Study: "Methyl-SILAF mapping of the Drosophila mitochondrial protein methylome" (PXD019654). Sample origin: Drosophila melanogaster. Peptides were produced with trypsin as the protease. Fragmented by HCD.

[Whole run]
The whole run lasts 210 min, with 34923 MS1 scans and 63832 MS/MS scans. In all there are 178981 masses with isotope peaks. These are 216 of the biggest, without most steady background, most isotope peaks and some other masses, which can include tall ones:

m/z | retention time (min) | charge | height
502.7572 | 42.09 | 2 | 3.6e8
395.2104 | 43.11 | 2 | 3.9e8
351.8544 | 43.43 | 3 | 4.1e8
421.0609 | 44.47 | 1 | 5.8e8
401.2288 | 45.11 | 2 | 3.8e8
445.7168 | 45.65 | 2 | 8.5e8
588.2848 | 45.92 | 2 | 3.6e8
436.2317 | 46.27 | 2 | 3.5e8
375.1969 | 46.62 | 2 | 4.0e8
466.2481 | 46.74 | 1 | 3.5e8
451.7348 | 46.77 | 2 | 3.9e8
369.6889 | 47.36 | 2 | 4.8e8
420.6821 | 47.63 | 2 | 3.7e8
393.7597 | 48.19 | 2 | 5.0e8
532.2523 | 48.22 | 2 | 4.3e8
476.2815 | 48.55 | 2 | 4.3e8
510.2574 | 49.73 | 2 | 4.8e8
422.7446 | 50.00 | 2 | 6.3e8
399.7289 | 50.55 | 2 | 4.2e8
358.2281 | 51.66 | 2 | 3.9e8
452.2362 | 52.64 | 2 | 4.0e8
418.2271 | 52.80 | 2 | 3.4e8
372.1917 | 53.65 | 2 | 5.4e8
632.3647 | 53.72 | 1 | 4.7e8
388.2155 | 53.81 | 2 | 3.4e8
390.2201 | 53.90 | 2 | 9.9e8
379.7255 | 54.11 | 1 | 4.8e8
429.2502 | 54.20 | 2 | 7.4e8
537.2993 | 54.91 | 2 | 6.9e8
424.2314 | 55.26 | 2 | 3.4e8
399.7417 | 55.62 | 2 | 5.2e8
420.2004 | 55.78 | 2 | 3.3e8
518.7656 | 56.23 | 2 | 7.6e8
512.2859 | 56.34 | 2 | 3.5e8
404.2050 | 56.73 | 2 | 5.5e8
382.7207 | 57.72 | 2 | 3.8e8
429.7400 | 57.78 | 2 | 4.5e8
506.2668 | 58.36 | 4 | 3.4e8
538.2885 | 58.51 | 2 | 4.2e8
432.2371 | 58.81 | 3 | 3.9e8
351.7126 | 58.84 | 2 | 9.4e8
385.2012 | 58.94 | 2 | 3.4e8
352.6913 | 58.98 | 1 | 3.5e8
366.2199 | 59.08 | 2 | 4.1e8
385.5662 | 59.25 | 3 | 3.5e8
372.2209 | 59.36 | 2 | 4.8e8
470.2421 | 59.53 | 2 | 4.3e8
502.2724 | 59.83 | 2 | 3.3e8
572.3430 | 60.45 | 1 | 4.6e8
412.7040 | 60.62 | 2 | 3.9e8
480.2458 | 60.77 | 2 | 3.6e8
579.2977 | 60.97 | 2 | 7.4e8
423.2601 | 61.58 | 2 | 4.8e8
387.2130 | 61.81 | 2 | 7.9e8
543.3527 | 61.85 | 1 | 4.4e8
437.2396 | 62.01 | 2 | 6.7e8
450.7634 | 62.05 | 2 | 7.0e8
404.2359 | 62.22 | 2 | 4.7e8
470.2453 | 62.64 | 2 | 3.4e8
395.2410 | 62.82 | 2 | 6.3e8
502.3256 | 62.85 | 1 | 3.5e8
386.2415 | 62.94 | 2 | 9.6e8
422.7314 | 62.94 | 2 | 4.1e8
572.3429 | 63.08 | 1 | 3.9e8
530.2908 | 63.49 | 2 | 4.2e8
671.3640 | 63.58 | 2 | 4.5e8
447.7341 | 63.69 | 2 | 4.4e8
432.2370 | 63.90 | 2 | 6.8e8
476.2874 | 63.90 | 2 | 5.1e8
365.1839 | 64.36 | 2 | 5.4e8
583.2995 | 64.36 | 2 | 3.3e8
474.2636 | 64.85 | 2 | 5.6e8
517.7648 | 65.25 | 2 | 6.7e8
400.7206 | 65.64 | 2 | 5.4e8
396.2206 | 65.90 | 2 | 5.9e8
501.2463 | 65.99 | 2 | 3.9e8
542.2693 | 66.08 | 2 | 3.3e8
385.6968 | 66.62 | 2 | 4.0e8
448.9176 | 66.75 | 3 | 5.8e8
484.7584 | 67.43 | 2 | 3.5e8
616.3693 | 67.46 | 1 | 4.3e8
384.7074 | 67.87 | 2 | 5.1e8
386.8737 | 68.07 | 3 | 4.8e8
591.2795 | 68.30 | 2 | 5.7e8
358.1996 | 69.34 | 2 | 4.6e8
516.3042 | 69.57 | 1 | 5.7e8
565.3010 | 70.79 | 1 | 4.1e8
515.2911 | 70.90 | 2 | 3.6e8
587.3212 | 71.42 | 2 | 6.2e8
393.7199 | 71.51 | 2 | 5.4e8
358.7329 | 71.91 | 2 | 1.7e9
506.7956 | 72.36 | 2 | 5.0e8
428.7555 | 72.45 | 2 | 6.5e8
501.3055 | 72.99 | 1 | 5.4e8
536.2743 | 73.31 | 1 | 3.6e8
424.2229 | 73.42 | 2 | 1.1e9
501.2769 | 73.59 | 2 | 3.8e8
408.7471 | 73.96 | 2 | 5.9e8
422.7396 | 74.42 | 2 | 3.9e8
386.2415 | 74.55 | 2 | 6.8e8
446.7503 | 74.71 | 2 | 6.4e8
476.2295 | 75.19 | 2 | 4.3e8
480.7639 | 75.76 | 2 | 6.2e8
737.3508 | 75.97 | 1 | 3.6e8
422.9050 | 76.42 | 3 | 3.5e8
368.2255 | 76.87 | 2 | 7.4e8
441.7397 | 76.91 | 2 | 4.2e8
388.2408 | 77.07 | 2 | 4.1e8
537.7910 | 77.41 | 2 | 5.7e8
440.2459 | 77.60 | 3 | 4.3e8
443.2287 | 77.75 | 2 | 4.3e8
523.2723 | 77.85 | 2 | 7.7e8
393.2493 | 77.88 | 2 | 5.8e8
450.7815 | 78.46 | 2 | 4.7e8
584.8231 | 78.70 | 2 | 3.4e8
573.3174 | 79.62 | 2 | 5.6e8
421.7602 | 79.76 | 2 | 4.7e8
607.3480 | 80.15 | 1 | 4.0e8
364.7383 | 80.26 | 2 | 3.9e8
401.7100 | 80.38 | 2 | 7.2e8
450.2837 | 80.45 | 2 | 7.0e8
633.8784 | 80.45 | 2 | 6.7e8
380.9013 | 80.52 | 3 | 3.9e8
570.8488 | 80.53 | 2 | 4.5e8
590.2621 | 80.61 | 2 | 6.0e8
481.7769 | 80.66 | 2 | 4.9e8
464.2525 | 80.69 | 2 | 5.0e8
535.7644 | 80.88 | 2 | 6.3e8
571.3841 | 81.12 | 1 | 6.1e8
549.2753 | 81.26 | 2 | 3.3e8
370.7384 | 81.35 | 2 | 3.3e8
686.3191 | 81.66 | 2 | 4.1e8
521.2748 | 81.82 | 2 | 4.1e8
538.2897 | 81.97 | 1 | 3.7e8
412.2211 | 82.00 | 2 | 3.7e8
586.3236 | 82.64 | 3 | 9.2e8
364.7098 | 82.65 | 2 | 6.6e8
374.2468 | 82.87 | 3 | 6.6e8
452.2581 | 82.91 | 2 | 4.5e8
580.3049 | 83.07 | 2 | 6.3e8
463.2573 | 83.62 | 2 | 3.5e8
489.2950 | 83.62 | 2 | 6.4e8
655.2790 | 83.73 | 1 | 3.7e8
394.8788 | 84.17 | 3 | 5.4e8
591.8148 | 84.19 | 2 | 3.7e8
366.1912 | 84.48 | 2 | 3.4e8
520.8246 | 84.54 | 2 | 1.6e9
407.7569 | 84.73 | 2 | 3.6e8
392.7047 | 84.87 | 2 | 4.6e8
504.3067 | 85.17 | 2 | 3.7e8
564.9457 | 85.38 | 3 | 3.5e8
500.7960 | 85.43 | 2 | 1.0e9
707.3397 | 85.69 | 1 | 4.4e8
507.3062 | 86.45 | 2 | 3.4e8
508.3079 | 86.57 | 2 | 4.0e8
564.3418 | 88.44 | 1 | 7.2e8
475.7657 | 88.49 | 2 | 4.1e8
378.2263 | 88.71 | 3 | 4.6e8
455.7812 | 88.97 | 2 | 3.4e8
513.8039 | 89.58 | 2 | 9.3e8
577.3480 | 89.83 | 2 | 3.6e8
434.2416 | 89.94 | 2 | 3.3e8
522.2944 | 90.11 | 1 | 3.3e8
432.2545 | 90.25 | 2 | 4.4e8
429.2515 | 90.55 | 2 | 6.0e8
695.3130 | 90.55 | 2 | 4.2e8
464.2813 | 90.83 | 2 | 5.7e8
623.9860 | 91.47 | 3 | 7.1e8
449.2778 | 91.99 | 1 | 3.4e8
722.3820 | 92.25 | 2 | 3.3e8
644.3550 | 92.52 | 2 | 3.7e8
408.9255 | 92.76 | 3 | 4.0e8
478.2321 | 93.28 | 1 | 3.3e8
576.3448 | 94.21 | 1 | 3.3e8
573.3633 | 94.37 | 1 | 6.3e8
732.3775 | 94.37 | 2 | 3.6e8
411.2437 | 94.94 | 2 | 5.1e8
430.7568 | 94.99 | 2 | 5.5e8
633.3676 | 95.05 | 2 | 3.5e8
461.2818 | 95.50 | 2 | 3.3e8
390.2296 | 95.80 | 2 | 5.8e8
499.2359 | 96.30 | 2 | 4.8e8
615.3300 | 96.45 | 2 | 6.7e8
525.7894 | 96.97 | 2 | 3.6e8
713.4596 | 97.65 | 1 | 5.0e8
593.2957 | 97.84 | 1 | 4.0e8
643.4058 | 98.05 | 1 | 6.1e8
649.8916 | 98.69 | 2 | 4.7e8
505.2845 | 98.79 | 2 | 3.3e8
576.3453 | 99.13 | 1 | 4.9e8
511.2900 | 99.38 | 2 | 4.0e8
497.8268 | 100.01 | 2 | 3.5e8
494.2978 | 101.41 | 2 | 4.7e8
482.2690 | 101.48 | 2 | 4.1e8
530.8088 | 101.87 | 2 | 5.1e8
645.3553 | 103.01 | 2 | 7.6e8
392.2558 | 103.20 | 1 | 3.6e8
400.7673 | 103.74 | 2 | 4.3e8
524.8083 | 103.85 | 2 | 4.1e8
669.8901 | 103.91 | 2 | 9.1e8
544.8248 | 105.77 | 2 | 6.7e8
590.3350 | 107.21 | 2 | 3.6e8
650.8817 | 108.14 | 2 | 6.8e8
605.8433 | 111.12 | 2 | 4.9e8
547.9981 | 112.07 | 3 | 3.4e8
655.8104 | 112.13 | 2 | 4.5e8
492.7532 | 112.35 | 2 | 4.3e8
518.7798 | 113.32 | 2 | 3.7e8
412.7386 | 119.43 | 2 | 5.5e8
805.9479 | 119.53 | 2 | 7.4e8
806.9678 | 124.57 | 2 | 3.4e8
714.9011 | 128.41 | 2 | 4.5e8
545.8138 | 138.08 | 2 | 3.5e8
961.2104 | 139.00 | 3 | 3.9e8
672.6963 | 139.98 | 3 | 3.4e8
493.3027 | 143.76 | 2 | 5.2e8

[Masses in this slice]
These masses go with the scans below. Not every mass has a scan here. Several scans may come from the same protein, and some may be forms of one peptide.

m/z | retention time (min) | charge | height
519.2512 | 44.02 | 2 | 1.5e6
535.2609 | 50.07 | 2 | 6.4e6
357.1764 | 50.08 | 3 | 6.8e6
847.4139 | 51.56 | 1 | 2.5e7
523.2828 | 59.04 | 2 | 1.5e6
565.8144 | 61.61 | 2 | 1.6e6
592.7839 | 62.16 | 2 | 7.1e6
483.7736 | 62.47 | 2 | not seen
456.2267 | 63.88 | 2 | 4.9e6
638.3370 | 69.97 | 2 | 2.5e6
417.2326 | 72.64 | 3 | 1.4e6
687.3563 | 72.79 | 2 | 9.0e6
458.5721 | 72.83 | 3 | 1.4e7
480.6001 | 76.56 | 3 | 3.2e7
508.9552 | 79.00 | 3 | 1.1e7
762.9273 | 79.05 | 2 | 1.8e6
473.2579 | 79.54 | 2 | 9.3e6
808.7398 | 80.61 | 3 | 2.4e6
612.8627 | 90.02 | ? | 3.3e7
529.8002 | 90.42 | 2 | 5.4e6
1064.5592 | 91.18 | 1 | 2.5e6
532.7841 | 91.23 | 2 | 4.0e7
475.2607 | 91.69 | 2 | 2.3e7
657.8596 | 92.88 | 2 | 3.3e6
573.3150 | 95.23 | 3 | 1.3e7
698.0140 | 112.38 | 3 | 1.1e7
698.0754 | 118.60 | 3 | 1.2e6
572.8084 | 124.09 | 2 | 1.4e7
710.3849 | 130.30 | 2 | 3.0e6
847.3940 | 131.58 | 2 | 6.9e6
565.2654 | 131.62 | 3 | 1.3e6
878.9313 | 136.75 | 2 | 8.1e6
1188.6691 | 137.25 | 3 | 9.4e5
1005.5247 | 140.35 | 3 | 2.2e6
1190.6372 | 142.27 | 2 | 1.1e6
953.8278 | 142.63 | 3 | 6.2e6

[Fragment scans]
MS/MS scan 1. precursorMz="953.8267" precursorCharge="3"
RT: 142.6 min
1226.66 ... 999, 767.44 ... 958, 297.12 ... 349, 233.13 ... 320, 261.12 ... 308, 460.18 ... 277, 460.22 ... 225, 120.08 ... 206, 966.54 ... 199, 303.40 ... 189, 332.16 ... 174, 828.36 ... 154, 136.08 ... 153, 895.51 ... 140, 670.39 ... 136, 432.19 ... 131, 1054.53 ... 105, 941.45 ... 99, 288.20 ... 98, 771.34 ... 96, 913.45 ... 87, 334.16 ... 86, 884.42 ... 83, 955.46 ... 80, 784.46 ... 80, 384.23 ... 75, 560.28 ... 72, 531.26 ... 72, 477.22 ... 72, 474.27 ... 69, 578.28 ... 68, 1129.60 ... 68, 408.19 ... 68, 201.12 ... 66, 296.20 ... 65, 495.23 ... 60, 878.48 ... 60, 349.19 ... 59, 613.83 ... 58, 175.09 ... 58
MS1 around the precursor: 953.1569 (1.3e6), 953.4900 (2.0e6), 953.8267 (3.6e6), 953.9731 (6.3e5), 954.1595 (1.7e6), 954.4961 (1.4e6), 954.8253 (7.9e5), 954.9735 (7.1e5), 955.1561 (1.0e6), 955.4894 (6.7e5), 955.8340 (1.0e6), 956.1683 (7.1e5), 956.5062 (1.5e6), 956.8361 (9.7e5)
Leading candidate: LSLYDVPYFSFEGIPYAQPPVGELR selected as M+2 (highly likely, 90%)
Matched peaks: 120.08 (imm. F), 136.08 (imm. Y), 201.12 (b2), 233.13 (int. PY-CO), 261.12 (int. PY), 288.20 (y2), 296.20 (b3-H2O), 332.16 (int. PYA), 384.23 (y7^2), 408.19 (int. PYF), 460.22 (int. PYAQ), 474.27 (y4), 495.23 (int. PYFS), 613.83 (y11^2), 670.39 (y6), 767.44 (y7), 771.34 (int. PYFSFE), 878.48 (y8-NH3), 895.51 (y8), 966.54 (y9), 1129.60 (y10), 1226.66 (y11)

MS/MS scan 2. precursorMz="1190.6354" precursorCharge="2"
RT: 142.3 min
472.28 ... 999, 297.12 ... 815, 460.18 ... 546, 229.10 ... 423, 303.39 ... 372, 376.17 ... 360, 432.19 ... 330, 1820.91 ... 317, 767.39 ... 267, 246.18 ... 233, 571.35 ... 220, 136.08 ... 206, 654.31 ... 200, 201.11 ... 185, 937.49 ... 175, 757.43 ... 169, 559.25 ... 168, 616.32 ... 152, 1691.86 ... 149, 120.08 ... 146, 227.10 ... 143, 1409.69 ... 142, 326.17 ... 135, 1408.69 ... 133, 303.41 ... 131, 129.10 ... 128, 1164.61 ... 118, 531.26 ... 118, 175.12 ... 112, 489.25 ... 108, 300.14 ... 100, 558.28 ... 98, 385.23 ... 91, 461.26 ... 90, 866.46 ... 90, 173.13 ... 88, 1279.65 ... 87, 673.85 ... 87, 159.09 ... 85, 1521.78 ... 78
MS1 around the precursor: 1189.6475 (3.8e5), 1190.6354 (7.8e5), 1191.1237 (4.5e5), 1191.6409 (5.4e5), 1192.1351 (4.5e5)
Leading candidate: SIPMFIGNTSYEGLLWVPEVK (highly likely, 90%)
Matched peaks: 120.08 (imm. F), 129.10 (y1-H2O), 136.08 (imm. Y), 159.09 (imm. W), 173.13 (a2), 246.18 (y2), 326.17 (int. VPE), 376.17 (int. PMF), 472.28 (y4), 489.25 (int. IPMF), 558.28 (b5-H2O), 571.35 (y5), 757.43 (y6), 1691.86 (y15)

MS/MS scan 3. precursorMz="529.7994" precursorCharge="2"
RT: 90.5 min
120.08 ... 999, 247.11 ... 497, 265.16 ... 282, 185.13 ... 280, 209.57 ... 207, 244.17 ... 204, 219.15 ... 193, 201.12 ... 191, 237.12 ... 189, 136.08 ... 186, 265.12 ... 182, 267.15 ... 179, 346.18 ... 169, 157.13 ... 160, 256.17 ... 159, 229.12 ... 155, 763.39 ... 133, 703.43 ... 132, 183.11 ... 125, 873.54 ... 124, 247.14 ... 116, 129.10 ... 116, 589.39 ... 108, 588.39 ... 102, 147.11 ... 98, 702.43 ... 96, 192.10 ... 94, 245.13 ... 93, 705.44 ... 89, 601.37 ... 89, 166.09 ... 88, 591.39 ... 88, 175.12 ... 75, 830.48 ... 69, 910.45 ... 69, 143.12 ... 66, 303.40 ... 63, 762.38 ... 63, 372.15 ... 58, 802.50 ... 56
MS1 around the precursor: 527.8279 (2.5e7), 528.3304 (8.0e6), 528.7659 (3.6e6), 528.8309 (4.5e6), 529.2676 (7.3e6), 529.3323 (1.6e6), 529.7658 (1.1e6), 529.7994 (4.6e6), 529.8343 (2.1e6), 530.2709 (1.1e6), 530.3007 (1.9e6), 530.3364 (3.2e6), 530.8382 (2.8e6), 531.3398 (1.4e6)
Leading candidate: LDAGTPFIPK (highly likely, 85%); or anything else (less likely, 15%)
Matched peaks: 120.08 (imm. F), 129.10 (y1-H2O), 147.11 (y1), 201.12 (a2), 229.12 (b2), 244.17 (y2), 346.18 (int. TPF), 601.37 (y5), 702.43 (y6), 830.48 (y8)

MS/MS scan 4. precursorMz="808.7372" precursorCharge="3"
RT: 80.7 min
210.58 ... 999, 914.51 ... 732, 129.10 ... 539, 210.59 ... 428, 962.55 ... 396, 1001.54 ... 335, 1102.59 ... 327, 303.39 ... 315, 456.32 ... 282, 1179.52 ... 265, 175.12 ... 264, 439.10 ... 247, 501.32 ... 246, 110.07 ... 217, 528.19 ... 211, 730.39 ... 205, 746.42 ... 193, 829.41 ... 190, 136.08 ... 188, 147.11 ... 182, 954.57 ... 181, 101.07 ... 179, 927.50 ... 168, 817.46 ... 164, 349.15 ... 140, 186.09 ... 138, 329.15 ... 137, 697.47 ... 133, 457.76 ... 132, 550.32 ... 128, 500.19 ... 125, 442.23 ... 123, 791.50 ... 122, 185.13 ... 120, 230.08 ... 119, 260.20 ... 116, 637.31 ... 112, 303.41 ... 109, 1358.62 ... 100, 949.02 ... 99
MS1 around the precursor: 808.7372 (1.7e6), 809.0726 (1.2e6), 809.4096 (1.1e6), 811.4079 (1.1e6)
Leading candidate: DSGMHPGQLKDGVTSPAGSTAAALR (highly likely, 90%)
Matched peaks: 101.07 (imm. Q), 110.07 (imm. H), 175.12 (y1), 457.76 (y10^2), 500.19 (a5), 501.32 (y5), 528.19 (b5), 746.42 (y8), 817.46 (y9), 914.51 (y10), 949.02 (y20^2), 1001.54 (y11), 1102.59 (y12)

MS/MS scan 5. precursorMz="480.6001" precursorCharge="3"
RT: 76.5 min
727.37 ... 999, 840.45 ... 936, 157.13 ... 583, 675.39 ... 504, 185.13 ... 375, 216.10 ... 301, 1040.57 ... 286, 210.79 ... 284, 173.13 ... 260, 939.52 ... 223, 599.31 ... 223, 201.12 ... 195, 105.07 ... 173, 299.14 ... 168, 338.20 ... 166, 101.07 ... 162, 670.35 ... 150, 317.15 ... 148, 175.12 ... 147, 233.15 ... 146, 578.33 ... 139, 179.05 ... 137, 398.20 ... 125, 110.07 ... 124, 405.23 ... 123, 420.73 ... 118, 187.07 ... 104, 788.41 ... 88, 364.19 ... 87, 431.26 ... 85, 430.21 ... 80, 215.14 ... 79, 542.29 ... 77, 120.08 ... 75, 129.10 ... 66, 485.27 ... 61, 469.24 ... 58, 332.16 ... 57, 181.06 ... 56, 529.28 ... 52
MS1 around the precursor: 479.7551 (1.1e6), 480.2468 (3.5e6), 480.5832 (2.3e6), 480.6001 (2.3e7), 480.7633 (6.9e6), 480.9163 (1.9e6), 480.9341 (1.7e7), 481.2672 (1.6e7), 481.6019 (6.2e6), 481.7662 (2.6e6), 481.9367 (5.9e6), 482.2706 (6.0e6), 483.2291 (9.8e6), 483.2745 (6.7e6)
Leading candidate: LASQTVLGAGHMVR (almost certain, 99%)
Matched peaks: 101.07 (imm. Q), 110.07 (imm. H), 157.13 (a2), 173.13 (int. TV-CO), 175.12 (y1), 185.13 (b2), 201.12 (int. TV), 216.10 (int. SQ), 299.14 (int. SQT-H2O), 317.15 (int. SQT), 364.19 (y7^2), 405.23 (y3), 420.73 (y8^2), 542.29 (y4), 599.31 (y5), 670.35 (y6), 727.37 (y7), 840.45 (y8), 939.52 (y9), 1040.57 (y10)

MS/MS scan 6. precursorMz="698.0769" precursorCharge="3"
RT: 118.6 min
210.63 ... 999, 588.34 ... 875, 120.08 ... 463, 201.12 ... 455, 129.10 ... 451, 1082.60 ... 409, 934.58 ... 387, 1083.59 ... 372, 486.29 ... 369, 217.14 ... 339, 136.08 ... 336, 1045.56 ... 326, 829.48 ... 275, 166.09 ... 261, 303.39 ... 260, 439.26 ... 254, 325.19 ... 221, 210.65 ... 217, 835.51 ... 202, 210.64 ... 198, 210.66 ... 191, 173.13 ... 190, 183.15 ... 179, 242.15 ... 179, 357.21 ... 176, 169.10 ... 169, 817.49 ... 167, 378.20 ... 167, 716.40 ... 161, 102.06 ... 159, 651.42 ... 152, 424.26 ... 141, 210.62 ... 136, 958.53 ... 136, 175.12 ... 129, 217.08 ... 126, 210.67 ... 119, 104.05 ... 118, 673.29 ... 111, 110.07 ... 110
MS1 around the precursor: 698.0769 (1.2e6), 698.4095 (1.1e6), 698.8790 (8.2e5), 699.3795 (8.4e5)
Leading candidate: VKPQVVPSVLSEIQPLSSGK (highly likely, 90%)
Matched peaks: 102.06 (imm. E), 129.10 (y1-H2O), 325.19 (int. PQV), 378.20 (y4), 424.26 (int. PQVV), 588.34 (y6), 651.42 (b6), 716.40 (y7), 817.49 (b8-H2O), 829.48 (y8), 835.51 (b8), 934.58 (b9), 958.53 (y9), 1045.56 (y10)

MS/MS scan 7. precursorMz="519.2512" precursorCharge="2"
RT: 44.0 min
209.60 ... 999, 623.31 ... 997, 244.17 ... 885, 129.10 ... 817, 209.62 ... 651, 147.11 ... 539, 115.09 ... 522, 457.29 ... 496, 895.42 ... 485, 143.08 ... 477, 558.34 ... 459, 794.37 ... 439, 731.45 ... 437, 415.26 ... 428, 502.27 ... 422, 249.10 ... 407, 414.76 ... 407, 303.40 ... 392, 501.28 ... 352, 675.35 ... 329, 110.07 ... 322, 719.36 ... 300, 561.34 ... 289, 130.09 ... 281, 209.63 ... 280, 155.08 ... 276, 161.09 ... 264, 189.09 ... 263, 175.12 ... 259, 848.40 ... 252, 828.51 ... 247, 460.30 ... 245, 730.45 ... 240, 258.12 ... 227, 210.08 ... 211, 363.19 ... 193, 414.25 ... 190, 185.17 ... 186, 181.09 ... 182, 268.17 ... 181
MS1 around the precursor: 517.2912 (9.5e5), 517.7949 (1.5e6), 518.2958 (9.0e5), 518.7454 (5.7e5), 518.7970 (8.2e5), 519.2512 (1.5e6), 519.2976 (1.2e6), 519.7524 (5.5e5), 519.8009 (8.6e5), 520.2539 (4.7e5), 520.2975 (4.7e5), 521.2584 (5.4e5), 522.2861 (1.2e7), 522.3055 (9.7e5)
Leading candidate: AATGNPYSEK (almost certain, 99%)
Matched peaks: 115.09 (a2), 129.10 (y1-H2O), 130.09 (y1-NH3), 143.08 (b2), 147.11 (y1), 363.19 (y3), 623.31 (y5), 794.37 (y7), 895.42 (y8)

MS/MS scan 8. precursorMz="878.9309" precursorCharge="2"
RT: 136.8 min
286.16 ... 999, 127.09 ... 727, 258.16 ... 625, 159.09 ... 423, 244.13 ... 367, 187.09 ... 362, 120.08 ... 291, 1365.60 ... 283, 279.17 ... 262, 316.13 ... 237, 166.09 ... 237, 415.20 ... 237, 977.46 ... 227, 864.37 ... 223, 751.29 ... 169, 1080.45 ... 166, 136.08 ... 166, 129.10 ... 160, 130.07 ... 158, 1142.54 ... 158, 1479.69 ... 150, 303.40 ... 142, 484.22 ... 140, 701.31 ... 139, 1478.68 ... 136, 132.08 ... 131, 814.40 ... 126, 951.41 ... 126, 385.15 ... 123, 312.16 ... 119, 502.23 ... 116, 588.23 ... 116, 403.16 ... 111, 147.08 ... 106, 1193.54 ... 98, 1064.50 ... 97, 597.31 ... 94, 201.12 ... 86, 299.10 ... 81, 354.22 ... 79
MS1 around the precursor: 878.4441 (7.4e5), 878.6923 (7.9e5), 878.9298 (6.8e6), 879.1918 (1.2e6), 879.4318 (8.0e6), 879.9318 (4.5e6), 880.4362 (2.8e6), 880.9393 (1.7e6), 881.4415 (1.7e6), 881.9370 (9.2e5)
Leading candidate: VWESLYDDNKDLLF (almost certain, 99%)
Matched peaks: 120.08 (imm. F), 136.08 (imm. Y), 159.09 (imm. W), 166.09 (y1), 201.12 (int. SL), 244.13 (int. KD), 258.16 (a2), 279.17 (y2), 286.16 (b2), 316.13 (int. WE), 385.15 (int. WES-H2O), 403.16 (int. WES), 415.20 (b3), 484.22 (b4-H2O), 502.23 (b4), 597.31 (b5-H2O), 1142.54 (y9), 1365.60 (b11), 1478.68 (b12), 1479.69 (b12 iso1)

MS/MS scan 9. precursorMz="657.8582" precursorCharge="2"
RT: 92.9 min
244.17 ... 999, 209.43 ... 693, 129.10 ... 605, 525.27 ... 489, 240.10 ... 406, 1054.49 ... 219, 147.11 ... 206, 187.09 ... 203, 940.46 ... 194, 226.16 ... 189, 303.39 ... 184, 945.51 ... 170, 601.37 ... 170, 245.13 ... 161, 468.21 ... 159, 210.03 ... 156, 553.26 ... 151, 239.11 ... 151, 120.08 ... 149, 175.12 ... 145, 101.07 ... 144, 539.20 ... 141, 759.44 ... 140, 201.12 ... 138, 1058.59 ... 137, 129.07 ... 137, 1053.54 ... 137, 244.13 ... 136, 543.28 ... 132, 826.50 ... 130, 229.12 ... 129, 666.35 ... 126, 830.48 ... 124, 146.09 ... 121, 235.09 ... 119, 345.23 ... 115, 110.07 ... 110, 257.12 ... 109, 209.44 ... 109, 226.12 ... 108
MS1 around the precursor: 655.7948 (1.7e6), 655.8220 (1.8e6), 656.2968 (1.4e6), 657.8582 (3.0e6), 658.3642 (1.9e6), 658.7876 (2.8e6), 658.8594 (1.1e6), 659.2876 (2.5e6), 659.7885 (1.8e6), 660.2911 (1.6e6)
Against scan 3, this peptide measures about 256.12 Da heavier. The peaks in common include that scan's y1, y2, y5 and y8.
Leading candidate: QQLDAGTPFIPK (almost certain, 99%)
Matched peaks: 101.07 (a1), 120.08 (imm. F), 129.07 (int. AG), 129.10 (y1-H2O), 147.11 (y1), 201.12 (int. LD-CO), 226.16 (y2-H2O), 229.12 (int. LD), 239.11 (b2-H2O), 240.10 (b2-NH3), 244.17 (y2), 245.13 (int. PF), 257.12 (b2), 468.21 (b4-NH3), 601.37 (y5), 759.44 (y7), 830.48 (y8), 940.46 (b9-H2O), 945.51 (y9), 1053.54 (b10-H2O), 1058.59 (y10)

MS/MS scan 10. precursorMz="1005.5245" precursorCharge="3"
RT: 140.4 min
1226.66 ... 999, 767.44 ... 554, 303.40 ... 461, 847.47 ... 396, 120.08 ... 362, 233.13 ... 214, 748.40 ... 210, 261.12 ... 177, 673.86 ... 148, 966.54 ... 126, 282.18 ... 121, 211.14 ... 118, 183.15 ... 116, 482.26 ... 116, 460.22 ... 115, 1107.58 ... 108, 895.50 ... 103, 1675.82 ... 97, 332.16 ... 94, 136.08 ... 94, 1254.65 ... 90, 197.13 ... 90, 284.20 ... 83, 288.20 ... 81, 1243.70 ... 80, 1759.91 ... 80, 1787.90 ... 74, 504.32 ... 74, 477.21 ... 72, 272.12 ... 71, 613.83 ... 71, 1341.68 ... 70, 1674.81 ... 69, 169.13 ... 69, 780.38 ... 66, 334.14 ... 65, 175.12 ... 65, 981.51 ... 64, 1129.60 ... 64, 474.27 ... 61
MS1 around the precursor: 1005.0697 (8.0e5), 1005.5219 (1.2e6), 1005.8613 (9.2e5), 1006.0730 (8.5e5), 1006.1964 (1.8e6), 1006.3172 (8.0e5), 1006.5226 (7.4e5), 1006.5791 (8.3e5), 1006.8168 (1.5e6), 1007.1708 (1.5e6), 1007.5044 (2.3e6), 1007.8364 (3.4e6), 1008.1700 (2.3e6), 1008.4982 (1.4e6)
Leading candidate: RLSLYDVPYFSFEGIPYAQPPVGELR selected as M+1 (almost certain, 99%)
Matched peaks: 120.08 (imm. F), 136.08 (imm. Y), 169.13 (int. VP-CO), 175.12 (y1), 183.15 (int. IP-CO), 197.13 (int. VP), 211.14 (int. IP), 233.13 (int. PY-CO), 261.12 (int. PY), 288.20 (y2), 332.16 (int. PYA), 334.14 (int. FEG), 460.22 (int. PYAQ), 474.27 (y4), 613.83 (y11^2), 748.40 (b6), 767.44 (y7), 847.47 (b7), 895.50 (y8), 966.54 (y9), 1107.58 (b9), 1129.60 (y10), 1226.66 (y11), 1254.65 (b10), 1341.68 (b11), 1674.81 (b14), 1675.82 (b14 iso1), 1759.91 (y16), 1787.90 (b15)

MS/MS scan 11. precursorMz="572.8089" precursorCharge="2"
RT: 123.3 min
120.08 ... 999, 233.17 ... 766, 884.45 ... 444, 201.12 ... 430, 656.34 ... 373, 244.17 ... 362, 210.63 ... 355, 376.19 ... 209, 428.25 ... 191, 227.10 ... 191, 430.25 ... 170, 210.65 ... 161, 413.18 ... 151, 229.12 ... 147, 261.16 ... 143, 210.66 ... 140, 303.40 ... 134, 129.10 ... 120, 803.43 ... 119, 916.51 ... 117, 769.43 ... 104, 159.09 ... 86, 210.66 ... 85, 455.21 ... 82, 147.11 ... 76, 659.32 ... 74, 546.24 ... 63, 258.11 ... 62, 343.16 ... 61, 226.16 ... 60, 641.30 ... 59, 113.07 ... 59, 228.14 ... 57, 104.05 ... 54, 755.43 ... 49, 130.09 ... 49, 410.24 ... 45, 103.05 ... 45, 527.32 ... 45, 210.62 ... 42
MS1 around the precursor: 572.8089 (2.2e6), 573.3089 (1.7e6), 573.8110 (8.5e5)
Leading candidate: FIDLPEWPK (almost certain, 99%)
Matched peaks: 120.08 (imm. F), 129.10 (y1-H2O), 130.09 (y1-NH3), 147.11 (y1), 159.09 (imm. W), 201.12 (int. ID-CO), 226.16 (y2-H2O), 227.10 (int. PE), 229.12 (int. ID), 233.17 (a2), 244.17 (y2), 261.16 (b2), 376.19 (b3), 413.18 (int. PEW), 430.25 (y3), 455.21 (int. DLPE), 656.34 (y5), 769.43 (y6), 884.45 (y7)
Further peaks fit a co-eluting peptide: KGMNDLLGMDLVPSPK (3+), giving 428.25 (y4), 527.32 (y5), 546.24 (b5), 659.32 (b6), 755.43 (y7)

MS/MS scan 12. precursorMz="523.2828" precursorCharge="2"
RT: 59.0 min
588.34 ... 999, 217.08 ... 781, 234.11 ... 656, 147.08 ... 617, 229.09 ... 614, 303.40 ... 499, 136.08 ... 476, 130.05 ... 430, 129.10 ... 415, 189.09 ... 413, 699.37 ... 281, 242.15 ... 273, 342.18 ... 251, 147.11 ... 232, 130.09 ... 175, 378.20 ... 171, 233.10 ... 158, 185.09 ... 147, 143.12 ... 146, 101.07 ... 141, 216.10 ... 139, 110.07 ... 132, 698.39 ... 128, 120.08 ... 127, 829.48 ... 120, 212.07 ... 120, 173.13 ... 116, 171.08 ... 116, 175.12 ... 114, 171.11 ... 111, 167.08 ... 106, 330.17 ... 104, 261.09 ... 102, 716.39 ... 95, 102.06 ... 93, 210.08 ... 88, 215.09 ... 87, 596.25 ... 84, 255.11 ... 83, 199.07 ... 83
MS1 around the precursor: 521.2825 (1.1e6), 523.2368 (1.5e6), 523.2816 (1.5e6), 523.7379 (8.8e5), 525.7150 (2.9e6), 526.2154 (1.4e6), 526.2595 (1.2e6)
Against scan 6, this peptide measures about 1046.66 Da lighter. Recurring here: that scan's y4, y6, y7 and y8.
Leading candidate: SEIQPLSSGK (almost certain, 99%)
Matched peaks: 101.07 (imm. Q), 102.06 (imm. E), 129.10 (y1-H2O), 130.09 (y1-NH3), 147.11 (y1), 189.09 (a2), 199.07 (b2-H2O), 217.08 (b2), 330.17 (b3), 378.20 (y4), 588.34 (y6), 698.39 (y7-H2O), 699.37 (y7-NH3), 716.39 (y7), 829.48 (y8)

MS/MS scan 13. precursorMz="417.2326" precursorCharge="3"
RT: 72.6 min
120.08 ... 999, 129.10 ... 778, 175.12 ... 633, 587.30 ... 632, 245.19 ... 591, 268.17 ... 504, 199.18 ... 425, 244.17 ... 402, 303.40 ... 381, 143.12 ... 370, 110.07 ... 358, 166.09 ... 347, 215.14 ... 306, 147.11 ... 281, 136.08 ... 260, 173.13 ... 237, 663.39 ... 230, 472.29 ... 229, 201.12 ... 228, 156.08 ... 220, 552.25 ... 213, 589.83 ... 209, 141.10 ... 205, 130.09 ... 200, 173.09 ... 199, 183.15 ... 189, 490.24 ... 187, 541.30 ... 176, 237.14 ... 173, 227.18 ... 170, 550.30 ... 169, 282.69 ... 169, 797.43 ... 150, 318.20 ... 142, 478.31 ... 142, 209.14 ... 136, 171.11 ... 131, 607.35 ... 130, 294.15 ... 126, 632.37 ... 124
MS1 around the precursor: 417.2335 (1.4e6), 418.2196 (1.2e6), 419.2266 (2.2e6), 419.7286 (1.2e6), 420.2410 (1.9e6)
Leading candidate: APQRPIPWER (almost certain, 99%)
Matched peaks: 141.10 (a2), 175.12 (y1), 294.15 (y4^2), 490.24 (y3), 541.30 (y8^2), 587.30 (y4), 589.83 (y9^2), 797.43 (y6)

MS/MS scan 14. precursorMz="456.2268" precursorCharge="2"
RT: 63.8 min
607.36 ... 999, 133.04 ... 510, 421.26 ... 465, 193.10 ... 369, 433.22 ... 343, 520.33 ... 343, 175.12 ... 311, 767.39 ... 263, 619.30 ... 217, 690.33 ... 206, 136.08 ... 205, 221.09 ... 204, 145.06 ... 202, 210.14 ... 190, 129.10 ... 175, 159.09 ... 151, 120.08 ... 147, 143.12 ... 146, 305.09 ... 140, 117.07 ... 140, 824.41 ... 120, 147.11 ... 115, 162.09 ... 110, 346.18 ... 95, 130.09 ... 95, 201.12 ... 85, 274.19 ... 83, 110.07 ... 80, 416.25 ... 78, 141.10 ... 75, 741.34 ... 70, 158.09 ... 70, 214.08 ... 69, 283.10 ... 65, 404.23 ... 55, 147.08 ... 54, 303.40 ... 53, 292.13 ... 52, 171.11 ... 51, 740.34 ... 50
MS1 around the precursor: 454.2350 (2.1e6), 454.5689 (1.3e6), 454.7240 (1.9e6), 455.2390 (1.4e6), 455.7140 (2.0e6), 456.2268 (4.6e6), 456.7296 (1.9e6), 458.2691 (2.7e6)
Leading candidate: SGC(+57.02)SVFVR (almost certain, 99%)
Matched peaks: 117.07 (a2), 120.08 (imm. F), 133.04 (imm. C(cam)), 145.06 (b2), 158.09 (y1-NH3), 175.12 (y1), 274.19 (y2), 305.09 (b3), 404.23 (y3-NH3), 421.26 (y3), 520.33 (y4), 607.36 (y5), 767.39 (y6), 824.41 (y7)

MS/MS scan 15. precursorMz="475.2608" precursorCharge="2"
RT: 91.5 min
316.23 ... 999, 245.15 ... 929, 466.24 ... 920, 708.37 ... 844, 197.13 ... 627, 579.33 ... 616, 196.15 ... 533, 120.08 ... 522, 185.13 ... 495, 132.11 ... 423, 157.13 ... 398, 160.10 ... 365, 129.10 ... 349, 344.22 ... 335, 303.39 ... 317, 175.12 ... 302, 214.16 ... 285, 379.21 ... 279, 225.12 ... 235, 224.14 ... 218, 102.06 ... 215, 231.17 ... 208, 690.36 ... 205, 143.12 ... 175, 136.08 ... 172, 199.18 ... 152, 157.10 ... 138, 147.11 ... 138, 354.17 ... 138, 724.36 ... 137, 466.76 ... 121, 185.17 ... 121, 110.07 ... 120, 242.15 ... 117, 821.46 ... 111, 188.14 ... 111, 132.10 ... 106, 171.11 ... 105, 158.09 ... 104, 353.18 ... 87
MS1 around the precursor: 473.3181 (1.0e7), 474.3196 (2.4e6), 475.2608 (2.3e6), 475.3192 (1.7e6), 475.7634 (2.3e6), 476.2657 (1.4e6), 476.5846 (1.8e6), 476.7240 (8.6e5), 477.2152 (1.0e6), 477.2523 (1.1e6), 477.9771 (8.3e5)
Leading candidate: QLELSGFR (almost certain, 99%)
Matched peaks: 102.06 (imm. E), 120.08 (imm. F), 158.09 (y1-NH3), 175.12 (y1), 214.16 (a2), 224.14 (b2-H2O), 225.12 (b2-NH3), 242.15 (b2), 353.18 (b3-H2O), 354.17 (b3-NH3), 379.21 (y3), 466.24 (y4), 579.33 (y5), 690.36 (y6-H2O), 708.37 (y6), 821.46 (y7)

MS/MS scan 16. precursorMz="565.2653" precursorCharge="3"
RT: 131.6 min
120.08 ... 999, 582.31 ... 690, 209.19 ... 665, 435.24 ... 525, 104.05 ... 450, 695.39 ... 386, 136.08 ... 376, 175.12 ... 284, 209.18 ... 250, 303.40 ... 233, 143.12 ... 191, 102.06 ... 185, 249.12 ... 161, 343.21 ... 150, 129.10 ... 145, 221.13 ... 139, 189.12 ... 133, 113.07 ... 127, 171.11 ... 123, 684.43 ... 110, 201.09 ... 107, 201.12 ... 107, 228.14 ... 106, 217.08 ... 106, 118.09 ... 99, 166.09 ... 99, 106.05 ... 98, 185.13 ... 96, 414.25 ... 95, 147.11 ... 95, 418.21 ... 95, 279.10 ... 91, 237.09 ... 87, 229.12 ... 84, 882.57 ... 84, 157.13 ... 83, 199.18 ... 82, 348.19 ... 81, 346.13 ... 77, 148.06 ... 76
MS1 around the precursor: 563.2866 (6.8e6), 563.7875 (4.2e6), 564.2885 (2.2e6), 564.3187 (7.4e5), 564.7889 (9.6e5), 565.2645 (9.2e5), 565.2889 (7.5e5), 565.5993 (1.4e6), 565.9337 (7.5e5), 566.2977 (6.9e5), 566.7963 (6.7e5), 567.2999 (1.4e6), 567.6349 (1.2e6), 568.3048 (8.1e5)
Leading candidate: YDFDSEELIFPYR (highly likely, 90%)
Matched peaks: 102.06 (imm. E), 120.08 (imm. F), 136.08 (imm. Y), 175.12 (y1), 217.08 (int. SE), 279.10 (b2), 346.13 (int. SEE), 418.21 (y3-NH3), 435.24 (y3), 582.31 (y4), 695.39 (y5)

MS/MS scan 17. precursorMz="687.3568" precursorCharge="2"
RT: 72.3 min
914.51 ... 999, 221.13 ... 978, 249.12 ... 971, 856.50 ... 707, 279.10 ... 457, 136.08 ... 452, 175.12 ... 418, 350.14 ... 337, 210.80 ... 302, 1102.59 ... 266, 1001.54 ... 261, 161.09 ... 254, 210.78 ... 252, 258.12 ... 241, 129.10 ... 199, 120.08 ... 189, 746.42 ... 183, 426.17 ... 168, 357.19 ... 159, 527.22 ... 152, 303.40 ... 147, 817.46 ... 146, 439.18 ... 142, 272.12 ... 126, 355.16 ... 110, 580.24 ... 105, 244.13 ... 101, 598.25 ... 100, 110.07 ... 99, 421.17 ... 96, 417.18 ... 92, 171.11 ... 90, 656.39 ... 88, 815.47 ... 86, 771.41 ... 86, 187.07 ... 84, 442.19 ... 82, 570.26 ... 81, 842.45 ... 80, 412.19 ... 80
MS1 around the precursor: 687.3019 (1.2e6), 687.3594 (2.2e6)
Compared with scan 4, this peptide measures about 1050.49 Da lighter. The peaks in common include scan 4's y1, y8, y9, y10, y11 and y12.
Leading candidate: DGVTSPAGSTAAALR (highly likely, 90%)
Matched peaks: 175.12 (y1), 244.13 (a3), 272.12 (b3), 355.16 (b4-H2O), 442.19 (b5-H2O), 746.42 (y8), 817.46 (y9), 914.51 (y10), 1001.54 (y11), 1102.59 (y12)

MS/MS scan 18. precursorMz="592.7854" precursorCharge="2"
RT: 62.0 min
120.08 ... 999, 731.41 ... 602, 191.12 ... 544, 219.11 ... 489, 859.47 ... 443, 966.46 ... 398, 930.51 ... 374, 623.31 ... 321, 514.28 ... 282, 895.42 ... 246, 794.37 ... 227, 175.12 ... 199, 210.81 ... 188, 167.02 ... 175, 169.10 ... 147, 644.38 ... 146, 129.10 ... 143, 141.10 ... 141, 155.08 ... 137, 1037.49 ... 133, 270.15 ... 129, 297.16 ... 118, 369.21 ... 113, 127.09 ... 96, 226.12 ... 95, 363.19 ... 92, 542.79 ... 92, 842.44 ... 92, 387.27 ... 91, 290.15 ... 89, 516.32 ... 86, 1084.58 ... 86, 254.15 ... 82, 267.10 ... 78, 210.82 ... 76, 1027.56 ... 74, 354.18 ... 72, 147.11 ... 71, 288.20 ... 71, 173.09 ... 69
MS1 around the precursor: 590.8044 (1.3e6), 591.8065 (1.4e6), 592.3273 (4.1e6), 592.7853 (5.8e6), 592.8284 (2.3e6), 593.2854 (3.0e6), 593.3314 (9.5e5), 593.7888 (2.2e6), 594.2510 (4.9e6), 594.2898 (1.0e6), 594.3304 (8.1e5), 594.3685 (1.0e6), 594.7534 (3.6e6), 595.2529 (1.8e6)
Against scan 7, this peptide measures about 147.07 Da heavier. The peaks in common include scan 7's y1, y3, y5, y7 and y8. Moved by the same mass: scan 7's b2 to 290.15 (b3 here).
Leading candidate: FAATGNPYSEK (almost certain, 99%)
Matched peaks: 120.08 (imm. F), 129.10 (y1-H2O), 147.11 (y1), 155.08 (int. AT-H2O), 173.09 (int. AT), 191.12 (a2), 219.11 (b2), 290.15 (b3), 363.19 (y3), 623.31 (y5), 794.37 (y7), 895.42 (y8), 966.46 (y9), 1037.49 (y10)

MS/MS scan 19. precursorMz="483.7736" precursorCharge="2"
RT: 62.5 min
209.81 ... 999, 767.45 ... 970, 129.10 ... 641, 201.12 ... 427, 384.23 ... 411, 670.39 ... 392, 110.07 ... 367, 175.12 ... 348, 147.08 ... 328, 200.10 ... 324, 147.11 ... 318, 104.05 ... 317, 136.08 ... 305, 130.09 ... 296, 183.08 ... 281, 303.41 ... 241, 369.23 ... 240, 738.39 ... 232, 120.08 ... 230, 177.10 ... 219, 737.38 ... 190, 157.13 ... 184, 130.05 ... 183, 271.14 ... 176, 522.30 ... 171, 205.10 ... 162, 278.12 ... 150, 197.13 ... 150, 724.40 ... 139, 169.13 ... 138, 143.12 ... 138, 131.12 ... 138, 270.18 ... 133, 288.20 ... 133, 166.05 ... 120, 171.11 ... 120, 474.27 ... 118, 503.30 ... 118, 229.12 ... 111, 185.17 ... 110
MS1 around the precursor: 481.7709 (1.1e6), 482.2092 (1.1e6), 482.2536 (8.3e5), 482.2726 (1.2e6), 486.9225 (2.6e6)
Leading candidate: AQPPVGELR (almost certain, 99%)
Matched peaks: 175.12 (y1), 183.08 (b2-NH3), 200.10 (b2), 288.20 (y2), 384.23 (y7^2), 474.27 (y4), 670.39 (y6), 767.45 (y7)

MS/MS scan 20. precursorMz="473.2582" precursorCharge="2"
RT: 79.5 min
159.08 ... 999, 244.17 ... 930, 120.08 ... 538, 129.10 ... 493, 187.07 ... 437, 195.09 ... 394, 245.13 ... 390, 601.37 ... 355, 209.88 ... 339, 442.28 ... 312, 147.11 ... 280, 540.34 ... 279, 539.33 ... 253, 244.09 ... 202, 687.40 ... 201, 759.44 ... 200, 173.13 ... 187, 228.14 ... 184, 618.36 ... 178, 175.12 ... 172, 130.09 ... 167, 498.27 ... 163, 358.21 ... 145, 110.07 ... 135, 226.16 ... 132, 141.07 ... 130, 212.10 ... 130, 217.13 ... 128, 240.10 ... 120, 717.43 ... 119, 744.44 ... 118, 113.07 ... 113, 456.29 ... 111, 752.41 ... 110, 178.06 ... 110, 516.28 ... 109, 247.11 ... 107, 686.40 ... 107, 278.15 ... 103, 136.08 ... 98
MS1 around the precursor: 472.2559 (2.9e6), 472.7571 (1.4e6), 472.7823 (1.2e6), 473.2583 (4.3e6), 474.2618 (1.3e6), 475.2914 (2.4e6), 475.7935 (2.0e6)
Against scan 3, this peptide measures about 113.08 Da lighter. The peaks in common include that scan's y1, y2 and y5.
Leading candidate: DAGTPFIPK (almost certain, 99%)
Matched peaks: 120.08 (imm. F), 129.10 (y1-H2O), 130.09 (y1-NH3), 147.11 (y1), 159.08 (a2), 187.07 (b2), 217.13 (int. PF-CO), 226.16 (y2-H2O), 244.09 (b3), 244.17 (y2), 245.13 (int. PF), 358.21 (int. PFI), 601.37 (y5), 759.44 (y7)

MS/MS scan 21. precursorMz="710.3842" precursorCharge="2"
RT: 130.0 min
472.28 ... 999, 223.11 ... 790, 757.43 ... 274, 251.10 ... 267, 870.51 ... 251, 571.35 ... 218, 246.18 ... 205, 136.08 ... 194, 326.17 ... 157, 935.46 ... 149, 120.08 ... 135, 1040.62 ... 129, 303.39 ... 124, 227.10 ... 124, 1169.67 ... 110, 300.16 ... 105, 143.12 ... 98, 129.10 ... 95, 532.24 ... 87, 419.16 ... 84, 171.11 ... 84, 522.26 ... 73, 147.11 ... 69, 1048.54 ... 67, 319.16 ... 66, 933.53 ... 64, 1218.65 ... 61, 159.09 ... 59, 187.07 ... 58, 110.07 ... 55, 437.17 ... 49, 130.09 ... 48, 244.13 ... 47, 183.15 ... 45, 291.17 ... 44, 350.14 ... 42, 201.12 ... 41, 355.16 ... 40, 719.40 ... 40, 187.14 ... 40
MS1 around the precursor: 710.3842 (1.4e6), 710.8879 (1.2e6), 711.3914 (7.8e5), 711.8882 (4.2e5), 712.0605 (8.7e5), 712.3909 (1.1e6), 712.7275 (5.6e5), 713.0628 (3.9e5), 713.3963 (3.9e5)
Compared with scan 2, the neutral mass is about 960.50 Da lighter. The peaks in common include scan 2's y2, y4, y5 and y6.
Leading candidate: SYEGLLWVPEVK (almost certain, 99%)
Matched peaks: 129.10 (y1-H2O), 130.09 (y1-NH3), 136.08 (imm. Y), 143.12 (int. GL-CO), 147.11 (y1), 159.09 (imm. W), 171.11 (int. GL), 187.07 (int. EG), 223.11 (a2), 227.10 (int. PE), 246.18 (y2), 251.10 (b2), 300.16 (int. EGL), 326.17 (int. VPE), 350.14 (int. YEG), 419.16 (b4-H2O), 437.17 (b4), 472.28 (y4), 532.24 (b5-H2O), 571.35 (y5), 757.43 (y6), 870.51 (y7), 1040.62 (y9), 1169.67 (y10)

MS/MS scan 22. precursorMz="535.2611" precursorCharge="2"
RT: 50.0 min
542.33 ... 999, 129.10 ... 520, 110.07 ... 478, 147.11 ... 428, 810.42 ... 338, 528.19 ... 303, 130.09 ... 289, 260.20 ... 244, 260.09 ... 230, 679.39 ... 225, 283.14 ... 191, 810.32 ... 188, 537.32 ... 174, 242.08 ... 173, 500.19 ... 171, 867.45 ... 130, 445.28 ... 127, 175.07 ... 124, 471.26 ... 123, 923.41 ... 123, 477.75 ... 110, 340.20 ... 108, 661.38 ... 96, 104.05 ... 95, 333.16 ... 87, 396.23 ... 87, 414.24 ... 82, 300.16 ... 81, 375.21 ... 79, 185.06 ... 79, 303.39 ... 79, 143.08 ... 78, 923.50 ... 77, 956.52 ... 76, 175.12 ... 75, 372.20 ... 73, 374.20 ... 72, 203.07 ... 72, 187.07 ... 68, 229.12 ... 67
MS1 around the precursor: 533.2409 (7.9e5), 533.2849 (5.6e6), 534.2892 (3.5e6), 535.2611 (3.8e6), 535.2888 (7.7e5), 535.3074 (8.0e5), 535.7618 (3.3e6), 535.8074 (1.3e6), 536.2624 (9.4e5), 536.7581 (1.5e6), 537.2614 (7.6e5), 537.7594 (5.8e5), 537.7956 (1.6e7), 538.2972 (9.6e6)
Leading candidate: DSGMHPGQLK (almost certain, 99%)
Matched peaks: 104.05 (imm. M), 110.07 (imm. H), 129.10 (y1-H2O), 130.09 (y1-NH3), 147.11 (y1), 175.07 (a2), 185.06 (b2-H2O), 203.07 (b2), 242.08 (b3-H2O), 260.09 (b3), 260.20 (y2), 283.14 (int. PGQ), 340.20 (y6^2), 396.23 (int. PGQL), 445.28 (y4), 477.75 (y9^2), 500.19 (a5), 528.19 (b5), 542.33 (y5), 679.39 (y6), 810.32 (b8), 867.45 (y8), 923.41 (b9)
Further peaks fit a co-eluting peptide: IEGRPGAELK (2+), giving 300.16 (b3), 810.42 (b8), 923.50 (b9), 956.52 (y9)

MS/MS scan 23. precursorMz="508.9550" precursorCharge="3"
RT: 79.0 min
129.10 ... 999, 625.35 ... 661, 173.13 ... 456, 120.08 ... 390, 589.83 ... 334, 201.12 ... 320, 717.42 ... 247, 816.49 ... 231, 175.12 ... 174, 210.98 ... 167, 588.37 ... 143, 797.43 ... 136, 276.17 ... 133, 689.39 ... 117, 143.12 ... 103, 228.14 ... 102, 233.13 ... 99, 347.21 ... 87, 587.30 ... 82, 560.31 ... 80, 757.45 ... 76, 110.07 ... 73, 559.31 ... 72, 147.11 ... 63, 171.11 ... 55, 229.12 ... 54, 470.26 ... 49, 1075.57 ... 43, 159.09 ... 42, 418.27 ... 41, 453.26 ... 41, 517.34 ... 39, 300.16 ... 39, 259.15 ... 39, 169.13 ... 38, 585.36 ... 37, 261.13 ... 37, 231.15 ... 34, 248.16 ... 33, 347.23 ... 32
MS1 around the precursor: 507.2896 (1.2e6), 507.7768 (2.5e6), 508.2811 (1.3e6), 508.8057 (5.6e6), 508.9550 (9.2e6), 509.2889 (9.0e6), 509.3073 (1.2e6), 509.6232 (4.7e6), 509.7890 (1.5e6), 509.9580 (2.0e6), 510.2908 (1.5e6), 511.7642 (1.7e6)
Relative to scan 13, the neutral mass is about 275.17 Da heavier. The peaks in common include that scan's y1, y4, y6 and y9^2.
Leading candidate: FKAPQRPIPWER (almost certain, 99%)
Matched peaks: 120.08 (imm. F), 159.09 (imm. W), 175.12 (y1), 259.15 (b2-NH3), 276.17 (b2), 347.21 (b3), 453.26 (int. APQR), 587.30 (y4), 589.83 (y9^2), 625.35 (y10^2), 689.39 (y11^2), 797.43 (y6)

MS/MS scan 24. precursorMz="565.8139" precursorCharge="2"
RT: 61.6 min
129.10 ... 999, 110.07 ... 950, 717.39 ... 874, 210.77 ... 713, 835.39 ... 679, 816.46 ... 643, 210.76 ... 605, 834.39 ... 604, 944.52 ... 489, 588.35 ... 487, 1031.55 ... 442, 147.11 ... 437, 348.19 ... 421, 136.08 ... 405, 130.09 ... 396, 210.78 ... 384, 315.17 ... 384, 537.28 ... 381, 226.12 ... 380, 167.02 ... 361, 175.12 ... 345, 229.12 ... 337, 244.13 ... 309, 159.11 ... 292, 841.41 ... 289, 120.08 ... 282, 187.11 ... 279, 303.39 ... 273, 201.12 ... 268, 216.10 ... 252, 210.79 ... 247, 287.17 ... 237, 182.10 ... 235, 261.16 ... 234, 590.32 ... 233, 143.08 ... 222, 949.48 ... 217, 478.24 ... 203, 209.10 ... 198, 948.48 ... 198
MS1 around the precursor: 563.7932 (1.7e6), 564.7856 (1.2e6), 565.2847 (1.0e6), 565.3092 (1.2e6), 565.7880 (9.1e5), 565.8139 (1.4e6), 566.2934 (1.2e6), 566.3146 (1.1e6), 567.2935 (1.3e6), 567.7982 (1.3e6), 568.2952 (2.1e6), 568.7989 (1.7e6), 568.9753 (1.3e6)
Leading candidate: VSGAVEQATLR (almost certain, 99%)
Matched peaks: 159.11 (a2), 175.12 (y1), 187.11 (b2), 216.10 (int. SGA), 226.12 (b3-H2O), 244.13 (b3), 287.17 (a4), 315.17 (b4), 588.35 (y5), 717.39 (y6), 816.46 (y7), 944.52 (y9), 1031.55 (y10)

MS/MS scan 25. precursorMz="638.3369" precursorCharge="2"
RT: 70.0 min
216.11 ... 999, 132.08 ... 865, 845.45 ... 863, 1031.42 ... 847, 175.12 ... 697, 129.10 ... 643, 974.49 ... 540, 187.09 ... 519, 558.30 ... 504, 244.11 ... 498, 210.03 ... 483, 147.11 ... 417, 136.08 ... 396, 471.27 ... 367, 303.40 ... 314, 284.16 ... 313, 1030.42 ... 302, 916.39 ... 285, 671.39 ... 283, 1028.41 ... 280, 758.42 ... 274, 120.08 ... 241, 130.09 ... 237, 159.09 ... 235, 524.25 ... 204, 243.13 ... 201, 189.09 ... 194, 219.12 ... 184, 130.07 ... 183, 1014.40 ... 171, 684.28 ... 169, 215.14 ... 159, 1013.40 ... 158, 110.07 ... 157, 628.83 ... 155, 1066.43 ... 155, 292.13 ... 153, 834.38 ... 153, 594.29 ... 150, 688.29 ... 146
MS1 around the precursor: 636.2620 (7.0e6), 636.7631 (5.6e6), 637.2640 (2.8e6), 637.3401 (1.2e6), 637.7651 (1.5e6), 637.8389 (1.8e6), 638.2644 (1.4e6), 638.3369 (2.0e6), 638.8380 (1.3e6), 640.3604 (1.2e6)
Leading candidate: STIESSLSPQAR (almost certain, 99%)
Matched peaks: 175.12 (y1), 189.09 (b2), 284.16 (b3-H2O), 471.27 (y4), 558.30 (y5), 671.39 (y6), 758.42 (y7), 845.45 (y8), 974.49 (y9)

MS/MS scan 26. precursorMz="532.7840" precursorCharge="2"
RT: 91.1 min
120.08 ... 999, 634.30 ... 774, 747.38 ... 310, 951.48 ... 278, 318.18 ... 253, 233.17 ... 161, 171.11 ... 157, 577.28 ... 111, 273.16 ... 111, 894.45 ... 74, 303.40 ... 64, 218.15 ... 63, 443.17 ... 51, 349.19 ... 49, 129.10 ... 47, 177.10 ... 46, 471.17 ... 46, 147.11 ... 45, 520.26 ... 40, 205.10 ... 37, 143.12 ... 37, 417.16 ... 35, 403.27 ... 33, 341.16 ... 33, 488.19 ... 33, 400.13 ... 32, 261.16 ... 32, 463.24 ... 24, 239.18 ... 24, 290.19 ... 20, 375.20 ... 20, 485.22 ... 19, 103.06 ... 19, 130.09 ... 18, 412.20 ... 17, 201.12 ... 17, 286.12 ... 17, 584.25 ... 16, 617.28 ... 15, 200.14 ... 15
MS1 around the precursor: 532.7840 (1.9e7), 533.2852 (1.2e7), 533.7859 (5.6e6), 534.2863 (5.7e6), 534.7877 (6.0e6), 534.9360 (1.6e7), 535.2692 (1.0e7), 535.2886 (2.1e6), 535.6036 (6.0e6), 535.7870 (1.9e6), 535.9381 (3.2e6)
Leading candidate: IGFLGGGNMAK (almost certain, 99%)
Matched peaks: 120.08 (imm. F), 129.10 (y1-H2O), 130.09 (y1-NH3), 143.12 (a2), 147.11 (y1), 171.11 (b2), 177.10 (int. GF-CO), 200.14 (y2-H2O), 201.12 (y2-NH3), 205.10 (int. GF), 218.15 (y2), 233.17 (int. FL-CO), 261.16 (int. FL), 286.12 (int. GGGN), 290.19 (a3), 318.18 (b3), 349.19 (y3), 375.20 (int. GFLG), 463.24 (y4), 520.26 (y5), 577.28 (y6), 617.28 (y7-NH3), 634.30 (y7), 747.38 (y8), 894.45 (y9), 951.48 (y10)

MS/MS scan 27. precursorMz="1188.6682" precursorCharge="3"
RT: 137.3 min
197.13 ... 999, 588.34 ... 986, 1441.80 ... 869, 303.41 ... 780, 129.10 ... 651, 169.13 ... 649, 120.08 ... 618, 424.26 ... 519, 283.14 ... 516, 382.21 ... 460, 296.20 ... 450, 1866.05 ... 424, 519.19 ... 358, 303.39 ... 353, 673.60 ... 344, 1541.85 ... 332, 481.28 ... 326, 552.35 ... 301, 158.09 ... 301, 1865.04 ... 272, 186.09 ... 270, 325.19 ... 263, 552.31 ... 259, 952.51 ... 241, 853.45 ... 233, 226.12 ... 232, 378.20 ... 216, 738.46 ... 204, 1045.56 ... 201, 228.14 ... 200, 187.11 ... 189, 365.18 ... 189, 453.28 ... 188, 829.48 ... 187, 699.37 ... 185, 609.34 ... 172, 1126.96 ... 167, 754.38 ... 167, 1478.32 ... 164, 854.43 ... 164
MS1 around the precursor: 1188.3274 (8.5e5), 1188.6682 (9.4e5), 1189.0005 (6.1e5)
Leading candidate: NAPVVQQSDVVFVSVKPQVVPSVLSEIQPLSSGK selected as M+2 (more likely than not, 80%); or anything else (less likely, 20%)
Matched peaks: 120.08 (imm. F), 129.10 (y1-H2O), 158.09 (a2), 169.13 (int. PV-CO), 186.09 (b2), 187.11 (y2-NH3), 197.13 (int. PV), 226.12 (int. PQ), 228.14 (int. VQ), 283.14 (b3), 296.20 (int. PVV), 325.19 (int. PQV), 365.18 (b4-NH3), 378.20 (y4), 382.21 (b4), 424.26 (int. PVVQ), 453.28 (a5), 481.28 (b5), 552.31 (int. PVVQQ), 588.34 (y6), 609.34 (b6), 699.37 (y7-NH3), 829.48 (y8), 1045.56 (y10), 1441.80 (y14), 1865.04 (y18), 1866.05 (y18 iso1)

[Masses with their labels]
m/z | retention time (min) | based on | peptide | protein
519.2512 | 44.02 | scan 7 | AATGNPYSEK | alpha-Est7
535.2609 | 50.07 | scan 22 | DSGMHPGQLK | P5cr-2
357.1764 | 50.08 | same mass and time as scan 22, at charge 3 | DSGMHPGQLK | P5cr-2
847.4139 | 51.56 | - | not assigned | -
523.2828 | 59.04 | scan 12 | SEIQPLSSGK | P5cr-2
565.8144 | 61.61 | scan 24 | VSGAVEQATLR | P5cr-2
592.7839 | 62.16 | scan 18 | FAATGNPYSEK | alpha-Est7
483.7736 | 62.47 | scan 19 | AQPPVGELR | alpha-Est7
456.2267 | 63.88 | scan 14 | SGC(+57.02)SVFVR | P5cr-2
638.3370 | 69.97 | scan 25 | STIESSLSPQAR | P5cr-2
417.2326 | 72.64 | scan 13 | APQRPIPWER | alpha-Est7
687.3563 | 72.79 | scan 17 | DGVTSPAGSTAAALR | P5cr-2
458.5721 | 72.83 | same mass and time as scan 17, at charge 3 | DGVTSPAGSTAAALR | P5cr-2
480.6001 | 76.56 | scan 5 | LASQTVLGAGHMVR | P5cr-2
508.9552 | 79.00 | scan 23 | FKAPQRPIPWER | alpha-Est7
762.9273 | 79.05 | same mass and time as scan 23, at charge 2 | FKAPQRPIPWER | alpha-Est7
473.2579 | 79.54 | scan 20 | DAGTPFIPK | alpha-Est7
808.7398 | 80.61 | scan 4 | DSGMHPGQLKDGVTSPAGSTAAALR | P5cr-2
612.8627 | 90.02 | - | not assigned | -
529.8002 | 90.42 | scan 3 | LDAGTPFIPK | alpha-Est7
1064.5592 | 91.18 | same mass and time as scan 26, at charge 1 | IGFLGGGNMAK | P5cr-2
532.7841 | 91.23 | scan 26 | IGFLGGGNMAK | P5cr-2
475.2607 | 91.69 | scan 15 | QLELSGFR | P5cr-2
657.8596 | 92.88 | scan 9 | QQLDAGTPFIPK | alpha-Est7
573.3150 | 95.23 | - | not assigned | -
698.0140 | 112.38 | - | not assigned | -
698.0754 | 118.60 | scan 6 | VKPQVVPSVLSEIQPLSSGK | P5cr-2
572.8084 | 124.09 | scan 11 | FIDLPEWPK | alpha-Est7
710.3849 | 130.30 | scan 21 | SYEGLLWVPEVK | alpha-Est7
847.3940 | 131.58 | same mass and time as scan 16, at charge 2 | YDFDSEELIFPYR | alpha-Est7
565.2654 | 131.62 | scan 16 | YDFDSEELIFPYR | alpha-Est7
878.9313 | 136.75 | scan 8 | VWESLYDDNKDLLF | alpha-Est7
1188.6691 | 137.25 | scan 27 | NAPVVQQSDVVFVSVKPQVVPSVLSEIQPLSSGK selected as M+2 (uncertain) | P5cr-2, if the peptide is right
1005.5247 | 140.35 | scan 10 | RLSLYDVPYFSFEGIPYAQPPVGELR selected as M+1 | alpha-Est7
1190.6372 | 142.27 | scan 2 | SIPMFIGNTSYEGLLWVPEVK | alpha-Est7
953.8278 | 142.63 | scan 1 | LSLYDVPYFSFEGIPYAQPPVGELR selected as M+2 | alpha-Est7

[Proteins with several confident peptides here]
- Scans 1, 2, 3, 7, 8, 9, 10, 11, 13, 16, 18, 19, 20, 21 and 23: 15 peptides of Carboxylic ester hydrolase (alpha-Est7, Q9VIB5). These scans cover residues 47-84, 341-361, 368-379, 447-459, 508-518, 548-556 and 559-572 of its 572 residues.
- Scans 4, 5, 6, 12, 14, 15, 17, 22, 24, 25 and 26: 11 peptides of Pyrroline-5-carboxylate reductase (P5cr-2, Q9VEJ3). These scans cover residues 7-17, 74-93, 105-116, 130-137, 205-251 and 254-264 of its 273 residues. Scan 27 may belong here too.